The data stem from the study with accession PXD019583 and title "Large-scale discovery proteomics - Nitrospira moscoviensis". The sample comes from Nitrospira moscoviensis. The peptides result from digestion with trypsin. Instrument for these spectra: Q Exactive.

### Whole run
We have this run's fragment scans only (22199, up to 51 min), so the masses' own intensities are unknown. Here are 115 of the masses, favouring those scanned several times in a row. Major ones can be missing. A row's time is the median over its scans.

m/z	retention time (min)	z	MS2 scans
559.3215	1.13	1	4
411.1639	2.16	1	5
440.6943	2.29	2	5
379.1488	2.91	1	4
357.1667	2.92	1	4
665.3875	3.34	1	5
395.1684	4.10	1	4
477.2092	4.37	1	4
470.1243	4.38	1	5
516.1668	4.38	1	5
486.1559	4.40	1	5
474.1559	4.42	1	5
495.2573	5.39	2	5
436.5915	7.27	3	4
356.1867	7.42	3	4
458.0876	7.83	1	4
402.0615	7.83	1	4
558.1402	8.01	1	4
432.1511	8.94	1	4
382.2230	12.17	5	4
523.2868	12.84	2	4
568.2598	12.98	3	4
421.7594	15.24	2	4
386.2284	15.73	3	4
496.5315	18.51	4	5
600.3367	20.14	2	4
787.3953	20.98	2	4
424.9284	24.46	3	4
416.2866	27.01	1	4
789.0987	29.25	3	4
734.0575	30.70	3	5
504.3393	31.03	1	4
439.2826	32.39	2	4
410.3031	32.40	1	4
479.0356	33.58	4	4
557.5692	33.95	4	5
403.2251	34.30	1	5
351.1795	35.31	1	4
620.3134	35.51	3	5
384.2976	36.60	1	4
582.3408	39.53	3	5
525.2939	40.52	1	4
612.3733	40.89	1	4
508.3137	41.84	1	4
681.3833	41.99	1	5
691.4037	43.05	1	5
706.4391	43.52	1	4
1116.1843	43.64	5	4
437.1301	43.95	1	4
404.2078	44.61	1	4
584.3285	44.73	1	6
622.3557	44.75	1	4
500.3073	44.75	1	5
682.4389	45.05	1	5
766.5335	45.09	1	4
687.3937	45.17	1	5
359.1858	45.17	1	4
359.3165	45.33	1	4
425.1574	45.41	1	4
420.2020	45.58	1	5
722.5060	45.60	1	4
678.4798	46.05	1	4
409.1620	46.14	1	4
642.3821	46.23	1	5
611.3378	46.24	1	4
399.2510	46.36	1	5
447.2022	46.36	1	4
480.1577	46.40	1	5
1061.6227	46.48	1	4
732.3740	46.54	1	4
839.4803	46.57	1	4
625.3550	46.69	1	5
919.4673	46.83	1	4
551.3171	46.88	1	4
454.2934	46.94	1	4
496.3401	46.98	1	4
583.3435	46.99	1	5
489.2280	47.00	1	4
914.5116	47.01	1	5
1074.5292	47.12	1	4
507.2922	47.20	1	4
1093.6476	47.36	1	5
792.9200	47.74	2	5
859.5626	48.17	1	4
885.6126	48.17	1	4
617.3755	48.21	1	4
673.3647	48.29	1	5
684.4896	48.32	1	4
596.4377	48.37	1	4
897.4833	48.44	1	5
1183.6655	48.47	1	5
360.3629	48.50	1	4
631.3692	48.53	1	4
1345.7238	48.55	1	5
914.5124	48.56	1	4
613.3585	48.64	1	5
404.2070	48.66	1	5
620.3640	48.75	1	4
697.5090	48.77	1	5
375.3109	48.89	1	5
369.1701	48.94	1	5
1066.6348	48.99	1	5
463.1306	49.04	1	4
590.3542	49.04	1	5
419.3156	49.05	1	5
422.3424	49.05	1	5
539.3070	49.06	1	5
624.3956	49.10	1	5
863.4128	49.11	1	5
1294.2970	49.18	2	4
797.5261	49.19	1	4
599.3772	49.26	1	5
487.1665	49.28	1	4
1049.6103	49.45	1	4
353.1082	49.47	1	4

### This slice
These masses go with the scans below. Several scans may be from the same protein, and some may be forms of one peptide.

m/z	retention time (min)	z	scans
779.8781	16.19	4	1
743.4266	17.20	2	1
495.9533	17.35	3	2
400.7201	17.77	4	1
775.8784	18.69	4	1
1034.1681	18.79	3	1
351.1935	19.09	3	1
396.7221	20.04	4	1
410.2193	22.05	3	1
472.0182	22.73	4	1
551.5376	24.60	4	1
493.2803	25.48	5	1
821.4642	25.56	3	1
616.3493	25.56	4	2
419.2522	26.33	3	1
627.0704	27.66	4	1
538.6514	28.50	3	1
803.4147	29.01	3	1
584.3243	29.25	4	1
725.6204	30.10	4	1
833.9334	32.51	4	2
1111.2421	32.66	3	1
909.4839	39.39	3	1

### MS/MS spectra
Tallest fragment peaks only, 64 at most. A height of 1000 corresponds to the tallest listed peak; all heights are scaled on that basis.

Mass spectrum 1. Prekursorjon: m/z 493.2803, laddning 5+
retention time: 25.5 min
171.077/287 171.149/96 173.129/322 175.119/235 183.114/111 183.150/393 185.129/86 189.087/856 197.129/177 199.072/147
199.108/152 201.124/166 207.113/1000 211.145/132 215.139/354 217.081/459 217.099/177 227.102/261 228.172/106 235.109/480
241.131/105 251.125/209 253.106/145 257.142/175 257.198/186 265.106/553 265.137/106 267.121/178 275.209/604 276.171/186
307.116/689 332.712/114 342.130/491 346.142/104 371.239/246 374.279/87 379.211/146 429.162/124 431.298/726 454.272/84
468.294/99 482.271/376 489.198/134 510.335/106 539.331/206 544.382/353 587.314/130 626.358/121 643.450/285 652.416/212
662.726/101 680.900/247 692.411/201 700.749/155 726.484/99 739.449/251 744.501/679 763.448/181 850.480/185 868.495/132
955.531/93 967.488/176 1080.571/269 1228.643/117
ID: FSELTRPIASPEDFKTVIGVKK (90%)
Protein: Putative NHL repeat protein (NITMOv2_1342, A0A0K2G9Z7)
Explained peaks: a2 207.11 | b2-H2O 217.10 | b2 235.11 | y2-H2O 257.20 | y2 275.21 | int(PED) 342.13 | b3-H2O 346.14 | int(LTR) 371.24 | y3 374.28 | int(SPED) 429.16 | y4 431.30 | y12^3 454.27 | int(LTRP) 468.29 | int(PEDF) 489.20 | y9^2 510.34 | y5 544.38 | y6 643.45 | y18^3 662.73 | y12^2 680.90 | y7-H2O 726.48 | y7 744.50

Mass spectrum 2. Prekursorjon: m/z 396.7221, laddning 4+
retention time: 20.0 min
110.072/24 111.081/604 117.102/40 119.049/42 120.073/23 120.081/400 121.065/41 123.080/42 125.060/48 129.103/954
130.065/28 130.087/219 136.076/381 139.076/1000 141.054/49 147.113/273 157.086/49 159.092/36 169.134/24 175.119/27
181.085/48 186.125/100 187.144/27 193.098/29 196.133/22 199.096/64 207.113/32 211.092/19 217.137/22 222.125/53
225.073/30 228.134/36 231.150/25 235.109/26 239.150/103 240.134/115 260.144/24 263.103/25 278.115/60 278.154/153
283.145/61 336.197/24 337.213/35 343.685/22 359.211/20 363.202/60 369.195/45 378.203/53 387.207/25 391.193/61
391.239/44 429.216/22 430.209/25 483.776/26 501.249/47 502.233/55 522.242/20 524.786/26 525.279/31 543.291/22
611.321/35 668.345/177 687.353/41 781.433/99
ID: VQKFDGKLGGYLMK (99%)
Protein: Putative NHL repeat protein (NITMOv2_1342, A0A0K2G9Z7)
Explained peaks: immonium F 120.08 | y1-H2O 129.10 | y1-NH3 130.09 | immonium Y 136.08 | y1 147.11 | b2 228.13 | y2-H2O 260.14 | int(GGY) 278.12 | y2 278.15 | y3 391.24 | y9^2 483.78 | y5 611.32 | y6 668.35 | y7 781.43

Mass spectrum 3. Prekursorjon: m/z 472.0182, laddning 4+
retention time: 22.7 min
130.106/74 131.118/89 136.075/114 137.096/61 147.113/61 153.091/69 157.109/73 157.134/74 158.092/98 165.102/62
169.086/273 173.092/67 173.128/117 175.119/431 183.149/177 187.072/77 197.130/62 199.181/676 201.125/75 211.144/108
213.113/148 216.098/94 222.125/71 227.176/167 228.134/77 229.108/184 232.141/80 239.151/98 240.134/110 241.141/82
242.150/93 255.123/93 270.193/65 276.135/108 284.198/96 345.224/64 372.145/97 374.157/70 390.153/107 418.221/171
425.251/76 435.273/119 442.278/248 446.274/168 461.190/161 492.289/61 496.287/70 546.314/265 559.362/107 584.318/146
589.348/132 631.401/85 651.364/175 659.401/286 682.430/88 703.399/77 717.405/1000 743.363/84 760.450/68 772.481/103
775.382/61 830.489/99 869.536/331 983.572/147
ID: IQKFQADGQPLLKWGR (99%)
Protein: Putative NHL repeat protein (NITMOv2_1342, A0A0K2G9Z7)
Explained peaks: y1-H2O 157.11 | y1-NH3 158.09 | y1 175.12 | y2 232.14 | b2 242.15 | y3 418.22 | y7^2 435.27 | y4 546.31 | y5 659.40 | y6 772.48 | y7 869.54

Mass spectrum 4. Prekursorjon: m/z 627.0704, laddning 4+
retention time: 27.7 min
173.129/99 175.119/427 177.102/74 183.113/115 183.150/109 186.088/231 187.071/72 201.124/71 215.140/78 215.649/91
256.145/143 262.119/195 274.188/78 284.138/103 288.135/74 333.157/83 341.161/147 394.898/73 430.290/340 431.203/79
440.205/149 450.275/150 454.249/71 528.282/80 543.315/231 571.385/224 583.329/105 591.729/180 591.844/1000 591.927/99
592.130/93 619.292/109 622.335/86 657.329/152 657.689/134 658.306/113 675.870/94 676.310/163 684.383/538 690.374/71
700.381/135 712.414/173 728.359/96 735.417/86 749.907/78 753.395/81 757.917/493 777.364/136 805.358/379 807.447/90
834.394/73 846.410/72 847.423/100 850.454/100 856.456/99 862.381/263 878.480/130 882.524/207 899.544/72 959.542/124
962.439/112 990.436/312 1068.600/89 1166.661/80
ID: FGSRGNGEGQFNAPWGIAIDRVR via the M+1 peak (99%)
Protein: Putative NHL repeat protein (NITMOv2_1342, A0A0K2G9Z7)
Explained peaks: y1 175.12 | a2 177.10 | int(GQ) 186.09 | int(GE) 187.07 | y3^2 215.65 | int(PW-CO) 256.15 | int(FN) 262.12 | y2 274.19 | int(PW) 284.14 | int(GQF) 333.16 | int(PWG) 341.16 | y10^3 394.90 | y3 430.29 | b4-NH3 431.20 | y8^2 450.28 | int(PWGI) 454.25 | y9^2 543.32 | y10-NH3^2 583.33 | y10^2 591.84 | b6 619.29 | b7-H2O 658.31 | y12-NH3^2 675.87 | b7 676.31 | y12^2 684.38 | y6-NH3 712.41 | y13^2 757.92 | a8 777.36 | b8 805.36 | y15^2 850.45 | b9 862.38 | y8-NH3 882.52 | y8 899.54 | a10 962.44 | b10 990.44 | y9-NH3 1068.60

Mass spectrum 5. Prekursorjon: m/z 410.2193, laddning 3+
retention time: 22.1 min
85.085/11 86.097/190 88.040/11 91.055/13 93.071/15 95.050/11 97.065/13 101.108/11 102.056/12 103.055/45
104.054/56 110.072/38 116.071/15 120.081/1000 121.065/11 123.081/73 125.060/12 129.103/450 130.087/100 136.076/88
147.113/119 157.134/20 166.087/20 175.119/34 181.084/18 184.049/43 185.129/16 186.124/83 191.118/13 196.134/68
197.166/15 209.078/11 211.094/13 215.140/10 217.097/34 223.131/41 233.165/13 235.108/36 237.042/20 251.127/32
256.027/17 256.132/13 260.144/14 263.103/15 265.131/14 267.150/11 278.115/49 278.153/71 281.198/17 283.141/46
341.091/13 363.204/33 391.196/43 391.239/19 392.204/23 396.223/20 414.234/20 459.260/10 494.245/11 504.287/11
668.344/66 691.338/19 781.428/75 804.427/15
Relative to scan 2, this peptide measures about 355.22 Da lighter. Shared peaks include that scan's y1, y2, y3, y6 and y7.
ID: FDGKLGGYLMK (99%)
Protein: Putative NHL repeat protein (NITMOv2_1342, A0A0K2G9Z7)
Explained peaks: immonium L/I 86.10 | immonium D 88.04 | immonium K 101.11 | immonium M 104.05 | immonium F 120.08 | y1-H2O 129.10 | y1-NH3 130.09 | immonium Y 136.08 | y1 147.11 | int(GK) 186.12 | a2 235.11 | y2-H2O 260.14 | b2 263.10 | int(GGY) 278.12 | y2 278.15 | int(LGGY) 391.20 | y3 391.24 | int(DGKL) 414.23 | y6 668.34 | y7 781.43

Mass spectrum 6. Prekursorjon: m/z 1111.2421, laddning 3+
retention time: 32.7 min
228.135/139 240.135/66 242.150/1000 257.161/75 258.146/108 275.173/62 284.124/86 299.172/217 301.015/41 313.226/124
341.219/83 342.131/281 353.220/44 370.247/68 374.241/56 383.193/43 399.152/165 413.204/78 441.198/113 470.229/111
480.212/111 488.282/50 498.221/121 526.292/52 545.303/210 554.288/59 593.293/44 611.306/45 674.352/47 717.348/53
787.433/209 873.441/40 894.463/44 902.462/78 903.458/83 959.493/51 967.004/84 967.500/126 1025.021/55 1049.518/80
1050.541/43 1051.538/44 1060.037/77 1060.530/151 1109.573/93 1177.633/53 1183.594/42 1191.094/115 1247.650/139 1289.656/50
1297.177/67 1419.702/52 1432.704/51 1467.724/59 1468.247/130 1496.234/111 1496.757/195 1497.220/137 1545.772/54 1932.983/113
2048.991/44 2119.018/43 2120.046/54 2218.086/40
ID: GLAVGPEDVLYVADSGNNRVQKFDLEGNVQK (99%)
Protein: Putative NHL repeat protein (NITMOv2_1342, A0A0K2G9Z7)
Explained peaks: int(VQ) 228.14 | b3 242.15 | y2-H2O 257.16 | y2-NH3 258.15 | y2 275.17 | int(GPE) 284.12 | a4 313.23 | b4 341.22 | int(PED) 342.13 | y3 374.24 | int(VGPE) 383.19 | int(GPED) 399.15 | int(PEDV) 441.20 | y4 488.28 | y5 545.30 | y6 674.35 | int(PEDVLY) 717.35 | y7 787.43 | y8 902.46 | y8 M+1 903.46 | y17^2 967.00 | y17^2 M+1 967.50 | y9 1049.52 | y19^2 1060.04 | y19^2 M+1 1060.53 | y20^2 1109.57 | y10 1177.63 | y21^2 1191.09 | y22^2 1247.65 | y23^2 1297.18 | y26^2 1467.72 | y27^2 1496.23 | y28^2 1545.77 | y17 1932.98 | y19 2119.02 | y20 2218.09

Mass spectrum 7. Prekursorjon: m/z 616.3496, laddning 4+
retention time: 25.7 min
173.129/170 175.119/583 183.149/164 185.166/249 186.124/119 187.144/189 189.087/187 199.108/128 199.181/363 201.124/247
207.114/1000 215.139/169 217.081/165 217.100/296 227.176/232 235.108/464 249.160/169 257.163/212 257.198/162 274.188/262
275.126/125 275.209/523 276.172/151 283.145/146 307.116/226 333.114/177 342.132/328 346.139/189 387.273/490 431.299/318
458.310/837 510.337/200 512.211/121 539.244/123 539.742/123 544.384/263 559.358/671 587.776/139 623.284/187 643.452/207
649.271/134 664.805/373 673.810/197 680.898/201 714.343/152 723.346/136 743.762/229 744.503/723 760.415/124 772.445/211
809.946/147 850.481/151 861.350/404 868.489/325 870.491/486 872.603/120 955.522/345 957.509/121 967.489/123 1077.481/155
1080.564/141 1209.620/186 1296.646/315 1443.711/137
Same neutral mass as scan 1, at another charge and at about the same time. The peaks in common include scan 1's b2, y2, y4, y5, y6, y7, y9^2 and y12^2.
ID: FSELTRPIASPEDFKTVIGVKK (90%)
Protein: Putative NHL repeat protein (NITMOv2_1342, A0A0K2G9Z7)
Explained peaks: a2 207.11 | b2-H2O 217.10 | b2 235.11 | y2-H2O 257.20 | y2 275.21 | int(PED) 342.13 | b3-H2O 346.14 | y4 431.30 | y9^2 510.34 | y5 544.38 | y6 643.45 | y12^2 680.90 | y7 744.50 | y21^3 772.45 | y8 872.60 | b13 1443.71

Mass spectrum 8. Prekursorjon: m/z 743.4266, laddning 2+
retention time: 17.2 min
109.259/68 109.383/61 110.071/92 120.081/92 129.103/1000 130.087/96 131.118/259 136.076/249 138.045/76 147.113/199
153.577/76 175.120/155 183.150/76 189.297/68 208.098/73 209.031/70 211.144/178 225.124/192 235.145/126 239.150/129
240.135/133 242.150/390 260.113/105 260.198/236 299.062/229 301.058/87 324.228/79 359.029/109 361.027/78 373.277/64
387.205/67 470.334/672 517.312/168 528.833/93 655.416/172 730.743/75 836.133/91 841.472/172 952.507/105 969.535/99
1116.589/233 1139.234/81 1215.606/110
Against scan 3, this peptide measures about 399.21 Da lighter. The peaks in common include scan 3's b2. Moved by the same mass: that scan's y4 to 147.11 (y1 here), y5 to 260.20 (y2 here), y6 to 373.28 (y3 here), y7 to 470.33 (y4 here).
ID: IQKFQADGQPLLK (99%)
Protein: Putative NHL repeat protein (NITMOv2_1342, A0A0K2G9Z7)
Explained peaks: immonium F 120.08 | y1-H2O 129.10 | y1-NH3 130.09 | y1 147.11 | int(PL-CO) 183.15 | int(PL) 211.14 | b2-NH3 225.12 | b2 242.15 | y2 260.20 | int(PLL) 324.23 | y3 373.28 | y4 470.33 | b4 517.31 | y6 655.42 | y8 841.47 | y9-NH3 952.51 | y9 969.54 | y10 1116.59

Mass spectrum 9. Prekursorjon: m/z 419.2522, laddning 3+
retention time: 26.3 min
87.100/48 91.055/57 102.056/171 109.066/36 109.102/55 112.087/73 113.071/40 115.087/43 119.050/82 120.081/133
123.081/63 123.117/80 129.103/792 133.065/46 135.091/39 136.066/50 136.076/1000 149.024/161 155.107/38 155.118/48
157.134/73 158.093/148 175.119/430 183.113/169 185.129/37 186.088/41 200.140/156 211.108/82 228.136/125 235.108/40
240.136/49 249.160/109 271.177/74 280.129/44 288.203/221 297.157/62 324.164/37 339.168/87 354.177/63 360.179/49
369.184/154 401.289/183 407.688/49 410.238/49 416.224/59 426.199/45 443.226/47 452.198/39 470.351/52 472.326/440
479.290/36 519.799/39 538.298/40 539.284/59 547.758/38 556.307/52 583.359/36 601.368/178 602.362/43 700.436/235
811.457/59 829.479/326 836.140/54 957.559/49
ID: LNAKEVEALLR (99%)
Protein: UDP-glucose 4-epimerase (capD, A0A0K2GG11)
Explained peaks: immonium E 102.06 | immonium R-NH3 112.09 | y1-NH3 158.09 | y1 175.12 | a2 200.14 | b2-NH3 211.11 | b2 228.14 | a3 271.18 | y2 288.20 | y3 401.29 | b4-NH3 410.24 | int(NAKE) 443.23 | y4 472.33 | y8^2 479.29 | b5-H2O 538.30 | b5-NH3 539.28 | b5 556.31 | y5-H2O 583.36 | y5 601.37 | y6 700.44 | y7 829.48

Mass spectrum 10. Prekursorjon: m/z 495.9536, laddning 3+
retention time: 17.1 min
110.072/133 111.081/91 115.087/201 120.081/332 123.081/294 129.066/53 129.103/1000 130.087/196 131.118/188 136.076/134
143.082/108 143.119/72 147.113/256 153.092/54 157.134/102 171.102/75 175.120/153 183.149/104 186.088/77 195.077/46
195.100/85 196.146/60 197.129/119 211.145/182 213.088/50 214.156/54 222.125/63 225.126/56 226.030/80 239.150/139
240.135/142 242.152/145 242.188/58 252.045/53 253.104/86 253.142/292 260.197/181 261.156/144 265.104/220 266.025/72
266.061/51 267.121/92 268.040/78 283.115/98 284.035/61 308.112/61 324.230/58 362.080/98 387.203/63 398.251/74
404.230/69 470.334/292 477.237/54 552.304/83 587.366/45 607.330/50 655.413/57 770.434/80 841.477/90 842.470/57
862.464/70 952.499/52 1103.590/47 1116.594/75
Same neutral mass as scan 8, at another charge and at about the same time. The peaks in common include that scan's b2, y1, y2, y4, y6 and y8.
ID: IQKFQADGQPLLK (99%)
Protein: Putative NHL repeat protein (NITMOv2_1342, A0A0K2G9Z7)
Explained peaks: immonium F 120.08 | y1-H2O 129.10 | y1-NH3 130.09 | y1 147.11 | a2 214.16 | b2-NH3 225.13 | b2 242.15 | y2-H2O 242.19 | y2 260.20 | int(PLL) 324.23 | int(QKF) 404.23 | y4 470.33 | y6 655.41 | y7 770.43 | y8 841.48

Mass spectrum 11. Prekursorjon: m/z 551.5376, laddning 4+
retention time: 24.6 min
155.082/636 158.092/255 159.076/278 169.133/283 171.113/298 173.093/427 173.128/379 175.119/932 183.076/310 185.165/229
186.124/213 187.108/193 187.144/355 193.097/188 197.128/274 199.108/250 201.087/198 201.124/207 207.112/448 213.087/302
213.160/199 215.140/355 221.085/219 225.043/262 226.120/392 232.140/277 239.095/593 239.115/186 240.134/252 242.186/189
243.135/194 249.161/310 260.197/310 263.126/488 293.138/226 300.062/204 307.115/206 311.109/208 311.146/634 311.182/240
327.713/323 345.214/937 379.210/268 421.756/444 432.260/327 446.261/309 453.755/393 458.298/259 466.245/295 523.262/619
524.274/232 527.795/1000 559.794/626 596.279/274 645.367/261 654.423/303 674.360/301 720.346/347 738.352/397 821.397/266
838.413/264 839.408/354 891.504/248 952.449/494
ID: M[+15.9949]KDVFDGKTVLITGGTGSFGR via the M+1 peak (90%)
Protein: UDP-glucose 4-epimerase (capD, A0A0K2GG11)
Explained peaks: y1-NH3 158.09 | y1 175.12 | y2 232.14 | y3 379.21 | y4 466.25 | y5 523.26 | y11-H2O^2 524.27 | y8-H2O 720.35 | y8 738.35 | y9-H2O 821.40 | y9 839.41

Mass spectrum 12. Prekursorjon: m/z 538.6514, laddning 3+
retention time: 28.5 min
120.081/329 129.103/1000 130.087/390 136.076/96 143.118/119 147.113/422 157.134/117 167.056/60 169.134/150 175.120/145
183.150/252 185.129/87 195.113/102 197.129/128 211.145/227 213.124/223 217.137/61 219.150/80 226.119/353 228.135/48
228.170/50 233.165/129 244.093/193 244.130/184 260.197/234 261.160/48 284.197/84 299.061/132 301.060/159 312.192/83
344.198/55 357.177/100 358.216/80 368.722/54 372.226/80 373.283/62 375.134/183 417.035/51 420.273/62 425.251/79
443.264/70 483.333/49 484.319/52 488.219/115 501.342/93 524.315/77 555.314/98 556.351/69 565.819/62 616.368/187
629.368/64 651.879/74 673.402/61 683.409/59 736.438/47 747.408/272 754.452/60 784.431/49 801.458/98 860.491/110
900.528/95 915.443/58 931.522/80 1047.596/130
ID: GSVIPLFVQQIKER (99%)
Protein: UDP-glucose 4-epimerase (capD, A0A0K2GG11)
Explained peaks: immonium F 120.08 | y1 175.12 | b3-H2O 226.12 | b3 244.13 | y10^2 629.37 | y5 673.40 | y6-NH3 784.43 | y6 801.46 | y7 900.53 | y8 1047.60

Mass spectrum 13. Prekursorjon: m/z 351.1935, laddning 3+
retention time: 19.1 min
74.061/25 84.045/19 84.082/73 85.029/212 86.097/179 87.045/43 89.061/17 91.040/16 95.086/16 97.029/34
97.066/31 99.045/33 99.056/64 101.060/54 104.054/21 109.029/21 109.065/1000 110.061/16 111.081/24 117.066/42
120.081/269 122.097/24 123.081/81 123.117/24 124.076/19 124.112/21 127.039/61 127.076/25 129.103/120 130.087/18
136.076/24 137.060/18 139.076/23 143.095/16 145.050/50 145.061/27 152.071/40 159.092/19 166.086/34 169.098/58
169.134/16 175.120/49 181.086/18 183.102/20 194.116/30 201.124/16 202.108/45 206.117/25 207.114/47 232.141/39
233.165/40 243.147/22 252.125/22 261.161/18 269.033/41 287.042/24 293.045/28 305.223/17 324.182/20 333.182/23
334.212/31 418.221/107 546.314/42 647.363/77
ID: GSFLTKWGR (90%)
Protein: Putative NHL repeat protein (NITMOv2_1342, A0A0K2G9Z7)
Explained peaks: immonium T 74.06 | immonium K-NH3 84.08 | immonium L/I 86.10 | a2 117.07 | immonium F 120.08 | b2 145.06 | immonium W 159.09 | y1 175.12 | y2 232.14 | y5^2 324.18 | y3 418.22 | y4 546.31 | y5 647.36

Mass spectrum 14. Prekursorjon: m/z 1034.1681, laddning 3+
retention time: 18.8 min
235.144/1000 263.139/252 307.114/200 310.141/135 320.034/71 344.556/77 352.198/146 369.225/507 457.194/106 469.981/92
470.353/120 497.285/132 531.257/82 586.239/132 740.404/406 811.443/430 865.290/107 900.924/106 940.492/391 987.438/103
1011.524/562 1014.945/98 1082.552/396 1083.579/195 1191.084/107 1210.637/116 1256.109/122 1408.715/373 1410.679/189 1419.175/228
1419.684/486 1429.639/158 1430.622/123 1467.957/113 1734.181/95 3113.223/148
ID: YVPTEEEMNRGKQEPTQAAEAGSVQPPR via the M+1 peak (85%); or something else (15%)
Protein: Putative NHL repeat protein (NITMOv2_1342, A0A0K2G9Z7)
Explained peaks: a2 235.14 | b2 263.14 | y3-NH3 352.20 | y3 369.23 | int(PTEE) 457.19 | y4 497.29 | int(PTEEE) 586.24 | y7 740.40 | y8 811.44 | y9 940.49 | y10 1011.52 | y11 1082.55 | y22^2 1191.08 | y14 1408.72 | y26-NH3^2 1410.68 | y26^2 1419.18 | y26^2 M+1 1419.68

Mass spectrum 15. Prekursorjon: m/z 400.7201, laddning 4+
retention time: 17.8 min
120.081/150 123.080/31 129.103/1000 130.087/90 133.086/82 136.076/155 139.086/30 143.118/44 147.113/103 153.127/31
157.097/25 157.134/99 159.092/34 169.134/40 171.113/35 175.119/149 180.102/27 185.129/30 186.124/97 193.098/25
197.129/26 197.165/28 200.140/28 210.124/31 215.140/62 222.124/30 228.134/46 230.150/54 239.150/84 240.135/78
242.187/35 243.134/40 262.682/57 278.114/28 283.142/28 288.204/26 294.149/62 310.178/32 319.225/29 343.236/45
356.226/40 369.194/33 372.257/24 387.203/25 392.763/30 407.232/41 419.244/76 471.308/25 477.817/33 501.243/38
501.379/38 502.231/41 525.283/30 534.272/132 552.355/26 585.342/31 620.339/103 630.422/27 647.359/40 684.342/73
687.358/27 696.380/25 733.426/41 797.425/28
Compared with scan 2, this peptide measures about 15.99 Da heavier. Recurring here: that scan's b2 and y1. Moved by the same mass: that scan's y2 to 294.15, y3 to 407.23, y6 to 684.34, y7 to 797.43.
ID: VQKFDGKLGGYLM[+15.9949]K (99%)
Protein: Putative NHL repeat protein (NITMOv2_1342, A0A0K2G9Z7)
Explained peaks: immonium F 120.08 | y1-H2O 129.10 | y1-NH3 130.09 | immonium Y 136.08 | y1 147.11 | a2 200.14 | b2-H2O 210.12 | b2 228.13 | y2-CH4SO 230.15 | int(GGY) 278.11 | y2 294.15 | y3-CH4SO 343.24 | b3 356.23 | y3 407.23 | y6-CH4SO 620.34 | y6 684.34 | y7-CH4SO 733.43 | y7 797.43

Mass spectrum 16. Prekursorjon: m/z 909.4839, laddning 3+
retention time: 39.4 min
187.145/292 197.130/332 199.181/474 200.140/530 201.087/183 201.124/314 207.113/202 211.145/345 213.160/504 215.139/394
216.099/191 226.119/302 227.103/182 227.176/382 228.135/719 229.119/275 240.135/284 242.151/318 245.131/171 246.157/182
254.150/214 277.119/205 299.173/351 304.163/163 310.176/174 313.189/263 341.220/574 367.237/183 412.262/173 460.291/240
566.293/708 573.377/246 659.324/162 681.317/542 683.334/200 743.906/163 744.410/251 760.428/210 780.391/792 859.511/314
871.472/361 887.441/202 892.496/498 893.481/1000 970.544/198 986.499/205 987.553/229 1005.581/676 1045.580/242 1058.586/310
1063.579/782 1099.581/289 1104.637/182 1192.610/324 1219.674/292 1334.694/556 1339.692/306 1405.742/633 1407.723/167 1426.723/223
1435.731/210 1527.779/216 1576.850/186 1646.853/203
ID: LVMKDVGQVEVTSFEGLLVDYVER via the M+1 peak (99%)
Protein: Phosphopantetheine adenylyltransferase (coaD, A0A0K2GC93)
Explained peaks: b2 213.16 | b4-NH3^2 228.14 | y2 304.16 | y4 566.29 | y5 681.32 | y6 780.39 | b8 871.47 | y7 893.48 | b9 970.54 | y9-H2O 1045.58 | y9 1063.58 | b10 1099.58 | y10 1192.61 | y11 1339.69 | y12 1426.72 | y13 1527.78

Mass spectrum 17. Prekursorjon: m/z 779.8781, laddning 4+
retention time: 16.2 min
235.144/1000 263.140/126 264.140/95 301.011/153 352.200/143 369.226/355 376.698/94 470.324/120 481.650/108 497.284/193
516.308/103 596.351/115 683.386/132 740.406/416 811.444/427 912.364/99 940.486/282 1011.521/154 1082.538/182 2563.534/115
ID: YVPTEEEM[+15.9949]NRGKQEPTQAAEAGSVQPPR via the M+1 peak (85%); or something else (15%)
Protein: Putative NHL repeat protein (NITMOv2_1342, A0A0K2G9Z7)
Explained peaks: a2 235.14 | b2 263.14 | y3-NH3 352.20 | y3 369.23 | y4 497.28 | y5 596.35 | y6 683.39 | y7 740.41 | y8 811.44 | y9 940.49 | y10 1011.52

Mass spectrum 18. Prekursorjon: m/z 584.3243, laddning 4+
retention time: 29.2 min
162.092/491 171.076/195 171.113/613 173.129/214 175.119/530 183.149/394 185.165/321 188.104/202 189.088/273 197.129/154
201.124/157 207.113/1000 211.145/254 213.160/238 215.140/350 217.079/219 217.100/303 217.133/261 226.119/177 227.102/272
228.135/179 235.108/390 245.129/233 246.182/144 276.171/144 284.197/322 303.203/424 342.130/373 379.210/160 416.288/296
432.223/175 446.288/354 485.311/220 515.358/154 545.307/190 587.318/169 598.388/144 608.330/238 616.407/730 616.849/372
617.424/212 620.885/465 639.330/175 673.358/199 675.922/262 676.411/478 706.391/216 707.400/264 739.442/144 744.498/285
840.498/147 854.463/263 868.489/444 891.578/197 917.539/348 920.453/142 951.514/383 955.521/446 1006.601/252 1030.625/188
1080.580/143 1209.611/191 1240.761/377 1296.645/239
Against scan 1, this peptide measures about 128.10 Da lighter. Shared peaks include that scan's b2. Shifted by that mass: scan 1's y3 to 246.18 (y2 here), y4 to 303.20 (y3 here), y5 to 416.29 (y4 here), y6 to 515.36 (y5 here), y7 to 616.41 (y6 here).
ID: FSELTRPIASPEDFKTVIGVK (99%)
Protein: Putative NHL repeat protein (NITMOv2_1342, A0A0K2G9Z7)
Explained peaks: a2 207.11 | b2-H2O 217.10 | b2 235.11 | y2 246.18 | y3 303.20 | int(PED) 342.13 | y4 416.29 | y8^2 446.29 | y5 515.36 | y6-H2O 598.39 | y11-NH3^2 608.33 | y6 616.41 | y11^2 616.85 | y7 744.50 | y9 1006.60

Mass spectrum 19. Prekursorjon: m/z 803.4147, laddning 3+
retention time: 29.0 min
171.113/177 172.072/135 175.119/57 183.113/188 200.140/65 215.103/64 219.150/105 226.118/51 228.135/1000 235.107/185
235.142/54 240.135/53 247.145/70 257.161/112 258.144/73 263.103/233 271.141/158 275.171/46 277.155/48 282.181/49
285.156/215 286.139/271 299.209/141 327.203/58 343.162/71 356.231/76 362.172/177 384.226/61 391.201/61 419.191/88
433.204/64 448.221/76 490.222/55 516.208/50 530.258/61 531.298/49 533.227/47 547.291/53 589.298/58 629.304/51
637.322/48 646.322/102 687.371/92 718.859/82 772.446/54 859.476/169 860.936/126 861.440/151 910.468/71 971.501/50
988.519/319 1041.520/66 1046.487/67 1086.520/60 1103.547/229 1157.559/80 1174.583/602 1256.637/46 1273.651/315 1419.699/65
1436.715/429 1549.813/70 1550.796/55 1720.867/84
ID: GVAVDFVGNIYVADESNNRIQK (99%)
Protein: Putative NHL repeat protein (NITMOv2_1342, A0A0K2G9Z7)
Explained peaks: int(VA) 171.11 | int(GN) 172.07 | a3 200.14 | int(VD) 215.10 | int(FV-CO) 219.15 | b3 228.14 | int(DF-CO) 235.11 | int(FV) 247.15 | y2-H2O 257.16 | y2-NH3 258.14 | int(DF) 263.10 | int(VGN) 271.14 | y2 275.17 | int(IY) 277.16 | int(GNI) 285.16 | int(AVD) 286.14 | a4 299.21 | b4 327.20 | int(VDF) 362.17 | int(VGNI) 384.23 | int(NIY) 391.20 | int(DFVG) 419.19 | int(GNIY) 448.22 | b6 589.30 | y12^2 718.86 | y6 772.45 | y7 859.48 | y15^2 860.94 | y15^2 M+1 861.44 | y16^2 910.47 | y8-NH3 971.50 | y8 988.52 | y18^2 1041.52 | y9-NH3 1086.52 | y9 1103.55 | y10-NH3 1157.56 | y10 1174.58 | y11 1273.65 | y12-NH3 1419.70 | y12 1436.72 | y13 1549.81 | y15 1720.87

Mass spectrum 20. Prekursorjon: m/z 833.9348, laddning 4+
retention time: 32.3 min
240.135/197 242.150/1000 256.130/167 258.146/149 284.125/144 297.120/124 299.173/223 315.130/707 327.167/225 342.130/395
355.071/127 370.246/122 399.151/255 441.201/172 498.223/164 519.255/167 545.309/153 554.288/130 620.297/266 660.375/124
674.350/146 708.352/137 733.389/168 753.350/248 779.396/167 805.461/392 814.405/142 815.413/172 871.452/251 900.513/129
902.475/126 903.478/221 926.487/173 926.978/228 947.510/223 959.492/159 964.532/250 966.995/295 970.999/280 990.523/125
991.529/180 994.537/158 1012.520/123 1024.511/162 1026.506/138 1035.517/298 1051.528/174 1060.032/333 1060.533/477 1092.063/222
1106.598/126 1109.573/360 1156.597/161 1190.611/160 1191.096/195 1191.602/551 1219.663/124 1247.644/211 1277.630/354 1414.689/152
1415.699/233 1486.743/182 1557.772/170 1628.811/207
ID: GLAVGPEDVLYVADSGNNRVQKFDLEGNVQK via the M+1 peak (90%)
Protein: Putative NHL repeat protein (NITMOv2_1342, A0A0K2G9Z7)
Explained peaks: b3 242.15 | y2-NH3 258.15 | int(GPE) 284.13 | int(PED) 342.13 | int(GPED) 399.15 | int(PEDV) 441.20 | int(QKFD) 519.26 | y5 545.31 | y6 674.35 | y8 902.48 | y8 M+1 903.48 | y17^2 967.00 | y18^2 1024.51 | y19-NH3^2 1051.53 | y19^2 1060.03 | y19^2 M+1 1060.53 | y20^2 1109.57 | y21^2 1191.10 | y21^2 M+1 1191.60 | y22^2 1247.64 | b15 1486.74 | y30-H2O^2 1628.81

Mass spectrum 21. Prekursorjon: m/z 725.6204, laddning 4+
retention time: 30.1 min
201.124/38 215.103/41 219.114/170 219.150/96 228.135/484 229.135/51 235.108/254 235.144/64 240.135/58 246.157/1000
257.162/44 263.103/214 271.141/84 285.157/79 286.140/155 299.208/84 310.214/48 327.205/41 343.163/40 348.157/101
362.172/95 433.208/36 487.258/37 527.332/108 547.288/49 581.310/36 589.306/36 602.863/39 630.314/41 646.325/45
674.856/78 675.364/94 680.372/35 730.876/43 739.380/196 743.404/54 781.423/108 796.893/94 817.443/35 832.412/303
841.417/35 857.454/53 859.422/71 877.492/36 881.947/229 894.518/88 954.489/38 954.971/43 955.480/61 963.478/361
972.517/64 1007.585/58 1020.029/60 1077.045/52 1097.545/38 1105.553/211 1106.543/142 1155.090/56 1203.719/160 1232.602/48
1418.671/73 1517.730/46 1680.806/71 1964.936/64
ID: GVAVDFVGNIYVADESNNRIQKFDAR via the M+2 peak (99%)
Protein: Putative NHL repeat protein (NITMOv2_1342, A0A0K2G9Z7)
Explained peaks: int(VD) 215.10 | b3 228.14 | int(DF-CO) 235.11 | y2 246.16 | int(QK) 257.16 | int(DF) 263.10 | int(VGN) 271.14 | int(GNI) 285.16 | int(AVD) 286.14 | a4 299.21 | b4 327.21 | int(VDF) 362.17 | int(AVDF) 433.21 | y11^2 674.86 | y11^2 M+1 675.36 | y12^2 739.38 | y13^2 796.89 | y14^2 832.41 | b9-H2O 841.42 | y7 877.49 | y15^2 881.95 | y16-NH3^2 954.97 | y16-NH3^2 M+1 955.48 | y16^2 963.48 | b10 972.52 | y17^2 1020.03 | y18^2 1077.05 | y19^2 1105.55 | y20^2 1155.09

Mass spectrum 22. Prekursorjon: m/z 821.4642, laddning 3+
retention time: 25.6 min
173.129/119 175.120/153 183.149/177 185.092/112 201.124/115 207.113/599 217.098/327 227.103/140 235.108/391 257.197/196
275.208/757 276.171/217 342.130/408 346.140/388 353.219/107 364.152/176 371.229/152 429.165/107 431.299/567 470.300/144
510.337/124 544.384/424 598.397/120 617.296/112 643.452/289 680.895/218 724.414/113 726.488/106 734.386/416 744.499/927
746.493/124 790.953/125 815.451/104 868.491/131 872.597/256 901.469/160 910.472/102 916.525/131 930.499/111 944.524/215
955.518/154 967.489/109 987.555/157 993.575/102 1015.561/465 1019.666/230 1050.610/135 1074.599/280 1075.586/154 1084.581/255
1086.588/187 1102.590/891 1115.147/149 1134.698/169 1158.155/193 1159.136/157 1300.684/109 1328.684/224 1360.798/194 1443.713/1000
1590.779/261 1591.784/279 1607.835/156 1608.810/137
Same neutral mass as scan 7, at another charge and at about the same time. The peaks in common include scan 7's y2, y4, y5, y6, y7, y8, y9^2 and y12^2.
ID: FSELTRPIASPEDFKTVIGVKK (99%)
Protein: Putative NHL repeat protein (NITMOv2_1342, A0A0K2G9Z7)
Explained peaks: int(TV-CO) 173.13 | int(SP) 185.09 | int(TV) 201.12 | a2 207.11 | b2-H2O 217.10 | int(PE) 227.10 | b2 235.11 | y2-H2O 257.20 | y2 275.21 | int(FK) 276.17 | int(PED) 342.13 | b3-H2O 346.14 | b3 364.15 | int(TVIG) 371.23 | int(SPED) 429.17 | y4 431.30 | y9^2 510.34 | y5 544.38 | int(PEDFK) 617.30 | y6 643.45 | y12^2 680.90 | y13^2 724.41 | y7-H2O 726.49 | b6 734.39 | y7 744.50 | p-H2O^3 815.45 | y8 872.60 | b16-H2O^2 901.47 | b16^2 910.47 | a8 916.53 | b8 944.52 | y18^2 993.58 | b9 1015.56 | y9 1019.67 | a10 1074.60 | b10-H2O 1084.58 | b10 1102.59 | y10 1134.70 | y21^2 1158.16 | b12 1328.68 | y12 1360.80 | b13 1443.71 | b14 1590.78 | b14 M+1 1591.78

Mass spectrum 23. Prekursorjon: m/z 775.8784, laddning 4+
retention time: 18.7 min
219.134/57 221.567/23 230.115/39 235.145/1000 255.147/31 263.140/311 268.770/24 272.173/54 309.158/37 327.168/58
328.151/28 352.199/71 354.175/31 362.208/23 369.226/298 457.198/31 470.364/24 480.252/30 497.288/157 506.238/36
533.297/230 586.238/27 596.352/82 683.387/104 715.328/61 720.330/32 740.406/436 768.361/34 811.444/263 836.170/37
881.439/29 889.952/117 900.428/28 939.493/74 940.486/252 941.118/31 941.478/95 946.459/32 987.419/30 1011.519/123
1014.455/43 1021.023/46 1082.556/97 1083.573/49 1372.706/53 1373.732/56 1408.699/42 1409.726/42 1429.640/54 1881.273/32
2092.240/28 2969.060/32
ID: YVPTEEEMNRGKQEPTQAAEAGSVQPPR via the M+1 peak (80%); or something else (20%)
Protein: Putative NHL repeat protein (NITMOv2_1342, A0A0K2G9Z7), if the peptide is right
Explained peaks: int(TQ) 230.12 | a2 235.15 | y2-NH3 255.15 | b2 263.14 | y2 272.17 | int(PTQ-H2O) 309.16 | int(PTQ) 327.17 | int(PTE) 328.15 | y3-NH3 352.20 | y3 369.23 | y4 497.29 | int(PTEEE) 586.24 | y5 596.35 | y6 683.39 | y7 740.41 | y8 811.44 | y9 940.49 | y26^3 946.46 | y10 1011.52 | y11 1082.56

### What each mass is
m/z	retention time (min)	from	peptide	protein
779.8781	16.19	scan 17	YVPTEEEM[+15.9949]NRGKQEPTQAAEAGSVQPPR via the M+1 peak	Putative NHL repeat protein (A0A0K2G9Z7)
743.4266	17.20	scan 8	IQKFQADGQPLLK	Putative NHL repeat protein (A0A0K2G9Z7)
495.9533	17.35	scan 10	IQKFQADGQPLLK	Putative NHL repeat protein (A0A0K2G9Z7)
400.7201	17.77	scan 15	VQKFDGKLGGYLM[+15.9949]K	Putative NHL repeat protein (A0A0K2G9Z7)
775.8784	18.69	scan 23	YVPTEEEMNRGKQEPTQAAEAGSVQPPR via the M+1 peak (uncertain)	Putative NHL repeat protein (A0A0K2G9Z7), if the peptide is right
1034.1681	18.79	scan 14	YVPTEEEMNRGKQEPTQAAEAGSVQPPR via the M+1 peak	Putative NHL repeat protein (A0A0K2G9Z7)
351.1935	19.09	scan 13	GSFLTKWGR	Putative NHL repeat protein (A0A0K2G9Z7)
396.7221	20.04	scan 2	VQKFDGKLGGYLMK	Putative NHL repeat protein (A0A0K2G9Z7)
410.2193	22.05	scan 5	FDGKLGGYLMK	Putative NHL repeat protein (A0A0K2G9Z7)
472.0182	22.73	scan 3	IQKFQADGQPLLKWGR	Putative NHL repeat protein (A0A0K2G9Z7)
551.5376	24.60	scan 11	M[+15.9949]KDVFDGKTVLITGGTGSFGR via the M+1 peak	capD
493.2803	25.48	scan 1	FSELTRPIASPEDFKTVIGVKK	Putative NHL repeat protein (A0A0K2G9Z7)
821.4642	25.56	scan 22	FSELTRPIASPEDFKTVIGVKK	Putative NHL repeat protein (A0A0K2G9Z7)
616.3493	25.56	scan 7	FSELTRPIASPEDFKTVIGVKK	Putative NHL repeat protein (A0A0K2G9Z7)
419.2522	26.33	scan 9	LNAKEVEALLR	capD
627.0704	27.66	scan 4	FGSRGNGEGQFNAPWGIAIDRVR via the M+1 peak	Putative NHL repeat protein (A0A0K2G9Z7)
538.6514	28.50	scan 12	GSVIPLFVQQIKER	capD
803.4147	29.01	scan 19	GVAVDFVGNIYVADESNNRIQK	Putative NHL repeat protein (A0A0K2G9Z7)
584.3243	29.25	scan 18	FSELTRPIASPEDFKTVIGVK	Putative NHL repeat protein (A0A0K2G9Z7)
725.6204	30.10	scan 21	GVAVDFVGNIYVADESNNRIQKFDAR via the M+2 peak	Putative NHL repeat protein (A0A0K2G9Z7)
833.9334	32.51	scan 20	GLAVGPEDVLYVADSGNNRVQKFDLEGNVQK via the M+1 peak	Putative NHL repeat protein (A0A0K2G9Z7)
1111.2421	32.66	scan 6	GLAVGPEDVLYVADSGNNRVQKFDLEGNVQK	Putative NHL repeat protein (A0A0K2G9Z7)
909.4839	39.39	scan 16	LVMKDVGQVEVTSFEGLLVDYVER via the M+1 peak	coaD

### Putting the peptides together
- Scans 1, 2, 3, 4, 5, 6, 7, 8, 10, 13, 14, 15, 17, 18, 19, 20, 21 and 22: 12 peptides of Putative NHL repeat protein (NITMOv2_1342, A0A0K2G9Z7). These scans cover residues 82-103, 222-252, 293-308, 321-355, 437-464 and 752-788 of its 989 residues. Scan 23 may belong here too.
- Scans 9, 11 and 12: 3 peptides of UDP-glucose 4-epimerase (capD, A0A0K2GG11). These scans cover residues 1-21, 175-188 and 318-328 of its 341 residues.